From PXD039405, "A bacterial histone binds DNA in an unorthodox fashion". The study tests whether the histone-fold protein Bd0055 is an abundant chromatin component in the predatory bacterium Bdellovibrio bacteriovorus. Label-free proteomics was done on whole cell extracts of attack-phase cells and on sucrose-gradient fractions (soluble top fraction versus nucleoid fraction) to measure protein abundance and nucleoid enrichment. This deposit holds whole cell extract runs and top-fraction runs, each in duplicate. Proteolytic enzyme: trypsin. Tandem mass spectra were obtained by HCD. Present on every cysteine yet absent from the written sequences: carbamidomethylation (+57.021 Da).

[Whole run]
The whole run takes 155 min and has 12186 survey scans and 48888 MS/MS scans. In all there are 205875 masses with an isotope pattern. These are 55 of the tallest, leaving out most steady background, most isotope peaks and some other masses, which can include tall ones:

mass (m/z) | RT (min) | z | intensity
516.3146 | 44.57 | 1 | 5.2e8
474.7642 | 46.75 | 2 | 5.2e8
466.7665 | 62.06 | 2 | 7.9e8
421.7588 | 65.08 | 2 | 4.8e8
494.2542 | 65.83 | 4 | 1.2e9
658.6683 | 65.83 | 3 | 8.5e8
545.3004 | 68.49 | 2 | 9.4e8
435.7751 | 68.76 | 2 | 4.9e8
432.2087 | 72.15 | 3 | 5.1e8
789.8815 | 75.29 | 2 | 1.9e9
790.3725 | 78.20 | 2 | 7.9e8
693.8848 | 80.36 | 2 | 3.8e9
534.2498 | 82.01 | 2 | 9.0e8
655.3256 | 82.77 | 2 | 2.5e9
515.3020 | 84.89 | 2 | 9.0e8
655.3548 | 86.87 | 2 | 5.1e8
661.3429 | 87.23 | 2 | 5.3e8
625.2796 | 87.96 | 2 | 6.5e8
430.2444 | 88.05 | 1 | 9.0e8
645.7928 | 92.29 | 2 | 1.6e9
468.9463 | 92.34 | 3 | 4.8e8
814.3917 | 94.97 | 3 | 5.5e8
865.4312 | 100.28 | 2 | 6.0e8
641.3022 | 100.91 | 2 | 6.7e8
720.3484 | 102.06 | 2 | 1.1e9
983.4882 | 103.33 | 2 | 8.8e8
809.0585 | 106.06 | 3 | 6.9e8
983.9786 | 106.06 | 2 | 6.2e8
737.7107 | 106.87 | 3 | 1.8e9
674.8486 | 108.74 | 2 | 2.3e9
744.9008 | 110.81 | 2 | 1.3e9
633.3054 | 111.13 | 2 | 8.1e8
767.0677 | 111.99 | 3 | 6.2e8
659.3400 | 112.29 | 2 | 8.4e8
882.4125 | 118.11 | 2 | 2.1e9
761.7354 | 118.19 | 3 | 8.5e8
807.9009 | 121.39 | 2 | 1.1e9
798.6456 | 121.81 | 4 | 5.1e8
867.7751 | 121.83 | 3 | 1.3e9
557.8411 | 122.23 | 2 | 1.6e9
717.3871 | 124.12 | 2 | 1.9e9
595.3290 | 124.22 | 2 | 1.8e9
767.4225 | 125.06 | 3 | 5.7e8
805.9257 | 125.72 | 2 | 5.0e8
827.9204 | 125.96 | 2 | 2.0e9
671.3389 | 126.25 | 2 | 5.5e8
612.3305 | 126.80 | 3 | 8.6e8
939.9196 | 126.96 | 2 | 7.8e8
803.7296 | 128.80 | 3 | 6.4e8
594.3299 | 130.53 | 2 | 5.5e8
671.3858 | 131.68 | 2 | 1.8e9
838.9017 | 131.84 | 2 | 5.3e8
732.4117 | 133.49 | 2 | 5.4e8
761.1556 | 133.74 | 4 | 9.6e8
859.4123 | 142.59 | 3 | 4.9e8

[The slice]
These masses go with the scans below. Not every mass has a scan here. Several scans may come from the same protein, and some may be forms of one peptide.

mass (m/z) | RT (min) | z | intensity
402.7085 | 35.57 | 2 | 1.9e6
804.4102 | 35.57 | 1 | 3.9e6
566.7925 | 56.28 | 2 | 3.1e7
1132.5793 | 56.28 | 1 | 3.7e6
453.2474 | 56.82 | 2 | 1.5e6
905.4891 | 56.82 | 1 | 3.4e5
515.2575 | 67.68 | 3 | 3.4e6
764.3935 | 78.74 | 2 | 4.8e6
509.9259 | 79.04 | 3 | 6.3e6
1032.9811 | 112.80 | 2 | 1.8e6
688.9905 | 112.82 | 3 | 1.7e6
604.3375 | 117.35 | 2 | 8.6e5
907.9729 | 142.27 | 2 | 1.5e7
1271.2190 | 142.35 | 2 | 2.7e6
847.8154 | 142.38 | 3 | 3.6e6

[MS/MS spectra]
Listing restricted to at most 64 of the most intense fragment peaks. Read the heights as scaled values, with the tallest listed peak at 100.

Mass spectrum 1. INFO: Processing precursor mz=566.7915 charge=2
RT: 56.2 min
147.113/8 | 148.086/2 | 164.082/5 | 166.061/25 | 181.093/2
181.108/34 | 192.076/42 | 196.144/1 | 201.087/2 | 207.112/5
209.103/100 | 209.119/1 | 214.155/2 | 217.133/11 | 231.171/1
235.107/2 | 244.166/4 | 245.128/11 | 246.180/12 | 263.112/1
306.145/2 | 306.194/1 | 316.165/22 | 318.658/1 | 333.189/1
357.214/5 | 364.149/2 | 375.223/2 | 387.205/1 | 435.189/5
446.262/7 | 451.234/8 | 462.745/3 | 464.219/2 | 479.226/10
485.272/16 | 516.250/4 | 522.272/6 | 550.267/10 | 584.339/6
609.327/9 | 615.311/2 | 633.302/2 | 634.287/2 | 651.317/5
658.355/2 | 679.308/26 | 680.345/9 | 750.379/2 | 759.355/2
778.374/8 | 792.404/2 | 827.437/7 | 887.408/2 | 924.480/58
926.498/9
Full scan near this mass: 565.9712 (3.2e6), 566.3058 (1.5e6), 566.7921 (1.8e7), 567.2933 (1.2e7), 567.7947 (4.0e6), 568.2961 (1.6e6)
Peptide matches: {"AHPFAYAEVK": "confident"}
Matched peaks:
* 209.103 = b2
* 924.480 = y8
* 181.108 = a2
* 679.308 = internal PFAYAE
* 316.165 = internal PFA
* 246.180 = y2
* 217.133 = internal PF-CO
* 245.128 = internal PF
* 479.226 = internal PFAY
* 550.267 = internal PFAYA
* 609.327 = y5
* 147.113 = y1
* 827.437 = y7
* 446.262 = y4
* 522.272 = y9-H2O++
* 207.112 = internal AY-CO
* 357.214 = y3-H2O
* 435.189 = internal AYAE
* 462.745 = y8++
* 201.087 = internal AE
* 235.107 = internal AY
* 887.408 = b8
* 306.145 = internal AYA
* 375.223 = y3
* 364.149 = internal YAE

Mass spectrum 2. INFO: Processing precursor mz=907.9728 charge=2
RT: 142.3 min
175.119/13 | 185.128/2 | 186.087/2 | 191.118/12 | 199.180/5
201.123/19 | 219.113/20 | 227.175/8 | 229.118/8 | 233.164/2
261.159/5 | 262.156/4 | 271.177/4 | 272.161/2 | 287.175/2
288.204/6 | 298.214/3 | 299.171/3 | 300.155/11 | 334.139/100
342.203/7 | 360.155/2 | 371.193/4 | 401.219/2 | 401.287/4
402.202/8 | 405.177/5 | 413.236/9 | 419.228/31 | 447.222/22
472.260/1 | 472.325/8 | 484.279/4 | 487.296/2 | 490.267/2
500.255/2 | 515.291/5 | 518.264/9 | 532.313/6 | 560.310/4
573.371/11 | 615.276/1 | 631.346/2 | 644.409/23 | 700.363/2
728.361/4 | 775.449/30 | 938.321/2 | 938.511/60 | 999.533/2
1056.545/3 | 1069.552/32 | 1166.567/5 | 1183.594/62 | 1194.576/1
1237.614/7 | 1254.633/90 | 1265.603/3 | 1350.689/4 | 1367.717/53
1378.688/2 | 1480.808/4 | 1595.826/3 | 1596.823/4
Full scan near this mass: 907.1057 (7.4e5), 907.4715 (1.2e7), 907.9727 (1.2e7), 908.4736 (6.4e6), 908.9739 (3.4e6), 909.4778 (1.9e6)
Peptide matches: {"FADILANMYMATAILR selected as M+1": "confident"}
Matched peaks:
* 334.139 = b3
* 1254.633 = y11
* 1183.594 = y10
* 938.511 = y8
* 1367.717 = y12
* 1069.552 = y9
* 419.228 = a4
* 775.449 = y7
* 644.409 = y6
* 447.222 = b4
* 219.113 = b2
* 201.123 = internal DI-CO
* 175.119 = y1
* 191.118 = a2
* 573.371 = y5
* 300.155 = internal ADI
* 413.236 = internal ADIL
* 229.118 = internal DI
* 472.325 = y4
* 227.175 = internal IL
* 1237.614 = y11-NH3
* 342.203 = internal DIL
* 532.313 = a5
* 288.204 = y2
* 1166.567 = y10-NH3
* 199.180 = internal IL-CO
* 401.287 = y3
* 1480.808 = y13
* 728.361 = b7-NH3
* 271.177 = y2-NH3
* 560.310 = b5
* 1596.823 = y14 isotope
* 1350.689 = y12-NH3
* 1595.826 = y14
* 299.171 = internal LAN
* 298.214 = internal ILA
* 631.346 = b6
* 185.128 = internal LA
* 186.087 = internal AN

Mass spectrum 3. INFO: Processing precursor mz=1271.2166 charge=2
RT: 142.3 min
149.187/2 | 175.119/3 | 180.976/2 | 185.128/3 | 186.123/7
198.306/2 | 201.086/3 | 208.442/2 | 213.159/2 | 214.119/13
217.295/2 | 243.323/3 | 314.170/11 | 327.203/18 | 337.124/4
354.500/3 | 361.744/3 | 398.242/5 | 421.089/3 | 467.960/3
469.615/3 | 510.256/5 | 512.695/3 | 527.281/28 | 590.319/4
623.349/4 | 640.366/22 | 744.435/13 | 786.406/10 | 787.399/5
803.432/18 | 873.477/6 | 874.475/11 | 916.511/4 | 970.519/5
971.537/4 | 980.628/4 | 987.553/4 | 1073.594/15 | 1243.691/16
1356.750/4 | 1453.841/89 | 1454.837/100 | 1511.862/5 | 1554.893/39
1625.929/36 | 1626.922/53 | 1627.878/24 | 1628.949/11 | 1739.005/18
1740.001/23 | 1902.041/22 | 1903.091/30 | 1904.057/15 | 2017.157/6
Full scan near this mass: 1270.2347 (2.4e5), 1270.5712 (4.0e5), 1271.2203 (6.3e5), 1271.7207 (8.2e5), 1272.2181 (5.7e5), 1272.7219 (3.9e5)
Peptide matches: {"NVLAEIYIATPIGITVEGANILTR": "confident"}
Matched peaks:
* 1454.837 = y14 isotope
* 1453.841 = y14
* 1626.922 = y16 isotope
* 1554.893 = y15
* 1625.929 = y16
* 527.281 = b5
* 1740.001 = y17 isotope
* 640.366 = b6
* 327.203 = b3
* 803.432 = b7
* 1739.005 = y17
* 1243.691 = y12
* 1073.594 = y10
* 744.435 = y7
* 214.119 = b2
* 314.170 = internal LAE
* 786.406 = b7-NH3
* 186.123 = a2
* 873.477 = y8
* 510.256 = b5-NH3
* 398.242 = b4
* 970.519 = b9-NH3
* 916.511 = b8
* 987.553 = b9
* 623.349 = b6-NH3
* 175.119 = y1
* 201.086 = internal AE
* 185.128 = internal LA
* 213.159 = internal VL

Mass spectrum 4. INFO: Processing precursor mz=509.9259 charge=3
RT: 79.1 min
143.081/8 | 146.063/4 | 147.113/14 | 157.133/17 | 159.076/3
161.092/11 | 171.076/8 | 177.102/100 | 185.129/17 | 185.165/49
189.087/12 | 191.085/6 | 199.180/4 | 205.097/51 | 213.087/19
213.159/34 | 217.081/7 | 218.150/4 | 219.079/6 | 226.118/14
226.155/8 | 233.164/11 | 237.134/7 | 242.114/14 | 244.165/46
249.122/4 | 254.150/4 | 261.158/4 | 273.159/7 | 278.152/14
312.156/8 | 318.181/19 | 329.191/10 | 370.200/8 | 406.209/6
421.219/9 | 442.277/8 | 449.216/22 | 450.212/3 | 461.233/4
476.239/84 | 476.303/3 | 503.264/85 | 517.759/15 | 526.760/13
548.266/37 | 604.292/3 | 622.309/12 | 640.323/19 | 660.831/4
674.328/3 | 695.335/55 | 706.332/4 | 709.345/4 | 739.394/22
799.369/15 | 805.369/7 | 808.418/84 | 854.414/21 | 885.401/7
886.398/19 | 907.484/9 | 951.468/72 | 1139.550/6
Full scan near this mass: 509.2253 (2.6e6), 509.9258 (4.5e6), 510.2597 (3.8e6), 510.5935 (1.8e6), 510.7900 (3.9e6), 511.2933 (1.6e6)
Peptide matches: {"GFLASTPDVHPQMK": "confident"}
Matched peaks:
* 177.102 = a2
* 503.264 = y4
* 476.239 = y8++
* 951.468 = y8
* 205.097 = b2
* 449.216 = internal PDVH
* 739.394 = y6
* 854.414 = y7
* 640.323 = y5
* 213.087 = internal PD
* 318.181 = b3
* 157.133 = internal LA-CO
* 185.129 = internal LA
* 517.759 = y9-H2O++
* 226.118 = internal PQ
* 278.152 = y2
* 147.113 = y1
* 526.760 = y9++
* 189.087 = internal ST
* 233.164 = internal FL-CO
* 161.092 = internal ST-CO
* 171.076 = internal ST-H2O
* 312.156 = y5-NH3++
* 370.200 = y6++
* 237.134 = internal VH
* 1139.550 = y10
* 406.209 = y3
* 261.158 = internal FL
* 674.328 = internal PDVHPQ
* 159.076 = internal AS
Likely also present: IVIFSGGEAK [z=2] - b2 213.159, y2 218.150, y5 461.233, y6 548.266, y7 695.335, y8 808.418, y9 907.484

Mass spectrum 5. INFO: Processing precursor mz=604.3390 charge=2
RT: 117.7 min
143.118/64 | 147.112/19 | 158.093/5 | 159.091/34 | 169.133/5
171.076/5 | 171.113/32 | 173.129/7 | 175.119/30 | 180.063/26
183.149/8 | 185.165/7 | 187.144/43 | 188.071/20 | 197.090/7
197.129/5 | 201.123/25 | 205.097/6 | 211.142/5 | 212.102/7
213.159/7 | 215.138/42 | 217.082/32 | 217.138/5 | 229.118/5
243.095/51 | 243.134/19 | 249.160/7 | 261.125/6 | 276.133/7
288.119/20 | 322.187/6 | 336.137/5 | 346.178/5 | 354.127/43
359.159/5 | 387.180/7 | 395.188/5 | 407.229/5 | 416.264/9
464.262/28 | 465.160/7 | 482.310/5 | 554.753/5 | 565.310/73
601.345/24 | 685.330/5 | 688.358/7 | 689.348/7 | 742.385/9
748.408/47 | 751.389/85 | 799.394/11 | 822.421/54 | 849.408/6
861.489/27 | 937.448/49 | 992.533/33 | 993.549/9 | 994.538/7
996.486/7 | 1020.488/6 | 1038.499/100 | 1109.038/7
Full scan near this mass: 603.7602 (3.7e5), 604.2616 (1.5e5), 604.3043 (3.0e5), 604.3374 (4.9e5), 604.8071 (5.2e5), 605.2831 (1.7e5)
Peptide matches: {"TLMIFGQGALR selected as M+1": "confident"}
Matched peaks:
* 748.408 = y7
* 187.144 = a2
* 215.138 = b2
* 992.533 = y9
* 175.119 = y1
* 861.489 = y8
* 601.345 = y6
* 416.264 = y4
* 158.093 = y1-NH3
* 346.178 = b3
* 197.129 = b2-H2O

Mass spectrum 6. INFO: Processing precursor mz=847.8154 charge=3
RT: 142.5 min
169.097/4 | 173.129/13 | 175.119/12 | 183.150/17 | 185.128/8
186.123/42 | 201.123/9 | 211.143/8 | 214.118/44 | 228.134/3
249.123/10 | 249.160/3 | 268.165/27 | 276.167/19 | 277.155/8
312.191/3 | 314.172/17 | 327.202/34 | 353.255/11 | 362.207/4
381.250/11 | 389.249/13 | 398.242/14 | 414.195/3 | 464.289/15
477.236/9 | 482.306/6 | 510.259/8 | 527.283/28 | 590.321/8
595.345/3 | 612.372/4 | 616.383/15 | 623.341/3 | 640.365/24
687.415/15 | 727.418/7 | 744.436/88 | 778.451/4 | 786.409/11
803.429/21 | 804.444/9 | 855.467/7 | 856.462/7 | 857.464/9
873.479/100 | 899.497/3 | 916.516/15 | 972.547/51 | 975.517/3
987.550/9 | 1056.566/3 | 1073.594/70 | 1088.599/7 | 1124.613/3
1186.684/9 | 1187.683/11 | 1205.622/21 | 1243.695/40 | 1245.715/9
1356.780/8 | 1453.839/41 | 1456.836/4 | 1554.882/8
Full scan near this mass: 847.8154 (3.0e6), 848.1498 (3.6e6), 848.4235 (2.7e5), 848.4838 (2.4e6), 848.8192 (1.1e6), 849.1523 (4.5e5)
The same neutral mass as scan 3, in a different charge state and at about the same time. Shared peaks include scan 3's b9, y1, y7, y8, y10, y12, y14 and y15.
Peptide matches: {"NVLAEIYIATPIGITVEGANILTR": "confident"}
Matched peaks:
* 873.479 = y8
* 744.436 = y7
* 1073.594 = y10
* 972.547 = y9
* 214.118 = b2
* 186.123 = a2
* 1453.839 = y14
* 1243.695 = y12
* 327.202 = b3
* 527.283 = b5
* 268.165 = internal PIG
* 640.365 = b6
* 803.429 = b7
* 276.167 = y2
* 183.150 = internal PI-CO
* 314.172 = internal LAE
* 687.415 = y6
* 616.383 = y5
* 916.516 = b8
* 398.242 = b4
* 389.249 = y3
* 173.129 = internal TV-CO
* 175.119 = y1
* 786.409 = b7-NH3
* 1187.683 = y11 isotope
* 381.250 = internal PIGI
* 1186.684 = y11
* 987.550 = b9
* 477.236 = internal AEIY
* 201.123 = internal TV
* 277.155 = internal IY
* 510.259 = b5-NH3
* 1554.882 = y15
* 211.143 = internal PI
* 1356.780 = y13
* 185.128 = internal LA
* 1088.599 = b10
* 855.467 = y8-H2O
* 727.418 = y14++
* 612.372 = a6
* 1056.566 = y10-NH3
* 249.160 = internal IY-CO
* 228.134 = internal NI
* 623.341 = b6-NH3
* 312.191 = internal TPI

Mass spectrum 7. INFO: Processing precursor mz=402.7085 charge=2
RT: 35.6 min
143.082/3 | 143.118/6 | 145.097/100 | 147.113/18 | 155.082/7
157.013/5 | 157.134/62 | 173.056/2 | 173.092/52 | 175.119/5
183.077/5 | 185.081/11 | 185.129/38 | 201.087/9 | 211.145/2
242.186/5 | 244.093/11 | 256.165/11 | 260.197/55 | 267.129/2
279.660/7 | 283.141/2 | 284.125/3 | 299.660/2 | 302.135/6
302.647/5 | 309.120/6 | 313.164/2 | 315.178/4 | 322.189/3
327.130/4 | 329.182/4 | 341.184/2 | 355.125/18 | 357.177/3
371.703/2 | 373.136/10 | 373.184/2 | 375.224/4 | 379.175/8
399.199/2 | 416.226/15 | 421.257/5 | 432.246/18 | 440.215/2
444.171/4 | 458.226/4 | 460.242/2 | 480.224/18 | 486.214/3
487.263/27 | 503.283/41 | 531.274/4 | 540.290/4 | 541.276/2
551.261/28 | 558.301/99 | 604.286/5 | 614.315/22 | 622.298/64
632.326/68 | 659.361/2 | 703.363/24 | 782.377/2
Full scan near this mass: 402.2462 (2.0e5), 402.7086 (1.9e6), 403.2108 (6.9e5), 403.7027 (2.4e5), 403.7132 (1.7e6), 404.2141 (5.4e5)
Peptide matches: {"TAEAGDLK": "confident"}
Matched peaks:
* 145.097 = a2
* 632.326 = y6
* 260.197 = y2
* 173.092 = b2
* 503.283 = y5
* 703.363 = y7
* 614.315 = y6-H2O
* 432.246 = y4
* 147.113 = y1
* 244.093 = internal AGD
* 373.136 = internal EAGD
* 201.087 = internal AE
* 155.082 = b2-H2O
* 302.135 = b3
* 242.186 = y2-H2O
* 183.077 = internal AE-H2O
* 375.224 = y3
* 357.177 = internal AGDL
* 284.125 = b3-H2O
* 173.056 = internal GD

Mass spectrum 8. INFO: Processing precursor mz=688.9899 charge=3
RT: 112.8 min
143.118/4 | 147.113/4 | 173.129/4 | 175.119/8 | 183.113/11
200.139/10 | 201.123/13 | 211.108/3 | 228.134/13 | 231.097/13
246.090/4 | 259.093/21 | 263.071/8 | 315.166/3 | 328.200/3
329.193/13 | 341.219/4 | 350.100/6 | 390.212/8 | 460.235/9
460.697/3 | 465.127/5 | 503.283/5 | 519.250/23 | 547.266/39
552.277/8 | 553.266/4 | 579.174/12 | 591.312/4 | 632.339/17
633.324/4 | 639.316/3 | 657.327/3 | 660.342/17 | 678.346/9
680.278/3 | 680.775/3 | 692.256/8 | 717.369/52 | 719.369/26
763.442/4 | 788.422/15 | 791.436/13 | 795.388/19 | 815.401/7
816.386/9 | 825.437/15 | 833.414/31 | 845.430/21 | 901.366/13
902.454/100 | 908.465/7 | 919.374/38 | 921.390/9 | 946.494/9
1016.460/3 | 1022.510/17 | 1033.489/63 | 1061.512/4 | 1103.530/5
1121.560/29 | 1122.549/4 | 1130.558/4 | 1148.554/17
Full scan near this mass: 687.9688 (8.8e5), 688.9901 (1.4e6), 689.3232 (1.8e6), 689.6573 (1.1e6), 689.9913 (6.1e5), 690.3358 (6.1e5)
Peptide matches: {"QVINDSM[Oxidation]DIMGGAGISMGPR": "confident"}
Matched peaks:
* 902.454 = y10
* 1033.489 = y11
* 717.369 = y7
* 547.266 = y5
* 919.374 = b8
* 845.430 = y9
* 660.342 = y6
* 788.422 = y8
* 901.366 = b8-H2O
* 329.193 = y3
* 201.123 = internal IS
* 228.134 = b2
* 183.113 = internal IS-H2O
* 200.139 = a2
* 460.235 = y4
* 263.071 = internal M[Oxidation]D
* 552.277 = b5-H2O
* 175.119 = y1
* 350.100 = internal DSM[Oxidation]
* 465.127 = internal DSM[Oxidation]D
* 246.090 = internal MGG
* 553.266 = b5-NH3
* 341.219 = b3
* 173.129 = internal IS-CO
* 211.108 = b2-NH3
* 657.327 = b6
* 639.316 = b6-H2O
* 1016.460 = y11-NH3

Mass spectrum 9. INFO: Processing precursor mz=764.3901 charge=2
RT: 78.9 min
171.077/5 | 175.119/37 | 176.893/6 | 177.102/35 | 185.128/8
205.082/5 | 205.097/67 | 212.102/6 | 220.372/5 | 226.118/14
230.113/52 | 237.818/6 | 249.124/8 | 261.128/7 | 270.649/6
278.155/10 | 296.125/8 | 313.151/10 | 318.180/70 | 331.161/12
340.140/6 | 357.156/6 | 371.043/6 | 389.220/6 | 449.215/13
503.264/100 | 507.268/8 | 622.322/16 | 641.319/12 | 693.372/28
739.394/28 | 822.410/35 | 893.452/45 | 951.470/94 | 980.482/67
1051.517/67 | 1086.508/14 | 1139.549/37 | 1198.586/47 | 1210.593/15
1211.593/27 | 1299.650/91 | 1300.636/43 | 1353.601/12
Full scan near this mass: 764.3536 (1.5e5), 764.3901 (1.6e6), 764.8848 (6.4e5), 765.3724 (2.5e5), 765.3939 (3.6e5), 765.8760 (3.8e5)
The same neutral mass as scan 4, in a different charge state and at about the same time. Recurring here: scan 4's b2, b3, y2, y4, y6, y8 and y10.
Peptide matches: {"GFLASTPDVHPQMK": "probable"}
Matched peaks:
* 503.264 = y4
* 951.470 = y8
* 318.180 = b3
* 205.097 = b2
* 1139.549 = y10
* 177.102 = a2
* 739.394 = y6
* 1210.593 = y11
* 449.215 = internal PDVH
* 278.155 = y2
* 261.128 = y2-NH3
* 389.220 = b4

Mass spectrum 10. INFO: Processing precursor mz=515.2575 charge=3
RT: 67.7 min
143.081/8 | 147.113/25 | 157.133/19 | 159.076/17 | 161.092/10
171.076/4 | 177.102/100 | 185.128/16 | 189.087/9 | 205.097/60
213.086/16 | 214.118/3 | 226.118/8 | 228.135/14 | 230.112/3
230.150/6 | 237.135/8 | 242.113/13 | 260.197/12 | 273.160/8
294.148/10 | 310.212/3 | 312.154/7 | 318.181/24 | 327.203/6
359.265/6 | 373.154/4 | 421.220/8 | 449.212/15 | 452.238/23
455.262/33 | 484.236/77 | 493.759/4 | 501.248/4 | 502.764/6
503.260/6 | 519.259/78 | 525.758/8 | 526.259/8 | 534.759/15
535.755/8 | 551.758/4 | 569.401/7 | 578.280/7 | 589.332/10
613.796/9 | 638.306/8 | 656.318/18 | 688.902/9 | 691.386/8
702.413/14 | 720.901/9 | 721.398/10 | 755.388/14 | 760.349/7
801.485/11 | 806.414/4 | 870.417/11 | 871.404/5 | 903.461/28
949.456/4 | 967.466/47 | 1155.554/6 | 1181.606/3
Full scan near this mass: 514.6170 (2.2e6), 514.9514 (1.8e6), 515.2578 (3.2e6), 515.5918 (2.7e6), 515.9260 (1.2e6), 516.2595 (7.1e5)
Against scan 9, the neutral mass is about 15.99 Da heavier. Shared peaks include that scan's b2 and b3. Moved by the same mass: scan 9's y2 to 294.148, y4 to 519.259, y6 to 755.388, y8 to 967.466, y10 to 1155.554.
Peptide matches: {"GFLASTPDVHPQM[Oxidation]K": "confident"}
Matched peaks:
* 177.102 = a2
* 519.259 = y4
* 484.236 = y8++
* 205.097 = b2
* 967.466 = y8
* 455.262 = y4-CH4SO
* 147.113 = y1
* 318.181 = b3
* 452.238 = y8-CH4SO++
* 157.133 = internal LA-CO
* 656.318 = y5
* 159.076 = internal AS
* 213.086 = internal PD
* 185.128 = internal LA
* 534.759 = y9++
* 449.212 = internal PDVH
* 755.388 = y6
* 870.417 = y7
* 294.148 = y2
* 161.092 = internal ST-CO
* 189.087 = internal ST
* 613.796 = y11++
* 526.259 = y9-H2O++ isotope
* 691.386 = y6-CH4SO
* 226.118 = internal PQ
* 237.135 = internal VH
* 525.758 = y9-H2O++
* 312.154 = internal PDV
* 578.280 = y10++
* 230.150 = y2-CH4SO
* 502.764 = y9-CH4SO++
* 1155.554 = y10
* 949.456 = y8-H2O
* 373.154 = internal PQM[Oxidation]
* 501.248 = y4-H2O
* 806.414 = y7-CH4SO
* 171.076 = internal ST-H2O

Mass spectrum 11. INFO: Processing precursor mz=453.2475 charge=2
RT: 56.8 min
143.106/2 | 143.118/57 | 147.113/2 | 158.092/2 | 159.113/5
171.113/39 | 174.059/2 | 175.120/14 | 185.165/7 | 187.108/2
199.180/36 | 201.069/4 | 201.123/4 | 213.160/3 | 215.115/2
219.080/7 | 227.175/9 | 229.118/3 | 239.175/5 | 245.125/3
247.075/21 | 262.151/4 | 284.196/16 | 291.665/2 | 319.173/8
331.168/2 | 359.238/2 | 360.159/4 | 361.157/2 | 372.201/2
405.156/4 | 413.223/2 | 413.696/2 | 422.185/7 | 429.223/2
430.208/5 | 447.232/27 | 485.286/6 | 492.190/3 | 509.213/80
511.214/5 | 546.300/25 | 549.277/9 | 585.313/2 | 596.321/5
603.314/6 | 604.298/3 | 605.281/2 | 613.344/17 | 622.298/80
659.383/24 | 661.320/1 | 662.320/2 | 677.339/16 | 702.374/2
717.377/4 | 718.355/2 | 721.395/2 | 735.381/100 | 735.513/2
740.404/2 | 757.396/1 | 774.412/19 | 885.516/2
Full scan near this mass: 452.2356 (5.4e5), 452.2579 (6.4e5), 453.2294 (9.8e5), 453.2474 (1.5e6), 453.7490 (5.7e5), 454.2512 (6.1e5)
Peptide matches: {"AVLLSCSR": "confident"}
Matched peaks:
* 735.381 = y6
* 622.298 = y5
* 509.213 = y4
* 143.118 = a2
* 171.113 = b2
* 199.180 = internal LL-CO
* 284.196 = b3
* 175.120 = y1
* 227.175 = internal LL
* 185.165 = internal VL-CO
* 422.185 = y3
* 262.151 = y2
* 717.377 = y6-H2O
* 201.123 = internal LS
* 405.156 = y3-NH3
* 492.190 = y4-NH3
* 213.160 = internal VL
* 245.125 = y2-NH3
* 158.092 = y1-NH3
* 718.355 = y6-NH3

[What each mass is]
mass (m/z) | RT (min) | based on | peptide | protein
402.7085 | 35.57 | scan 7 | TAEAGDLK | Acyl-coenzyme A dehydrogenase (Q6ML47)
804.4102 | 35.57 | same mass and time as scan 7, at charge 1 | TAEAGDLK | Acyl-coenzyme A dehydrogenase (Q6ML47)
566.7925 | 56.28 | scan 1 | AHPFAYAEVK | Acyl-coenzyme A dehydrogenase (Q6ML47)
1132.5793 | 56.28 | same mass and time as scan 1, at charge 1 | AHPFAYAEVK | Acyl-coenzyme A dehydrogenase (Q6ML47)
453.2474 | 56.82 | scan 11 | AVLLSCSR | Acyl-coenzyme A dehydrogenase (Q6ML47)
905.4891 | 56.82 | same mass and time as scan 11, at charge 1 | AVLLSCSR | Acyl-coenzyme A dehydrogenase (Q6ML47)
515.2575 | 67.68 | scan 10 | GFLASTPDVHPQM[Oxidation]K | Acyl-coenzyme A dehydrogenase (Q6ML47)
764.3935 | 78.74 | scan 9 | GFLASTPDVHPQMK | Acyl-coenzyme A dehydrogenase (Q6ML47)
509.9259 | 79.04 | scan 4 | GFLASTPDVHPQMK | Acyl-coenzyme A dehydrogenase (Q6ML47)
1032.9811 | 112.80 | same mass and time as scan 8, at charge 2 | QVINDSM[Oxidation]DIMGGAGISMGPR | Acyl-coenzyme A dehydrogenase (Q6ML47)
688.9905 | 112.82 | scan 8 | QVINDSM[Oxidation]DIMGGAGISMGPR | Acyl-coenzyme A dehydrogenase (Q6ML47)
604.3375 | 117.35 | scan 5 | TLMIFGQGALR selected as M+1 | Acyl-coenzyme A dehydrogenase (Q6ML47)
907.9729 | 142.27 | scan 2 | FADILANMYMATAILR selected as M+1 | Acyl-coenzyme A dehydrogenase (Q6ML47)
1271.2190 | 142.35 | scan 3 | NVLAEIYIATPIGITVEGANILTR | Acyl-coenzyme A dehydrogenase (Q6ML47)
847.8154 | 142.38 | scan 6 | NVLAEIYIATPIGITVEGANILTR | Acyl-coenzyme A dehydrogenase (Q6ML47)

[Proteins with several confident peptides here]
- Scans 1, 2, 3, 4, 5, 6, 7, 8, 9, 10 and 11: 8 peptides of Acyl-coenzyme A dehydrogenase (Bd2174, Q6ML47). These scans cover residues 470-542, 562-583 and 621-636 of its 816 residues.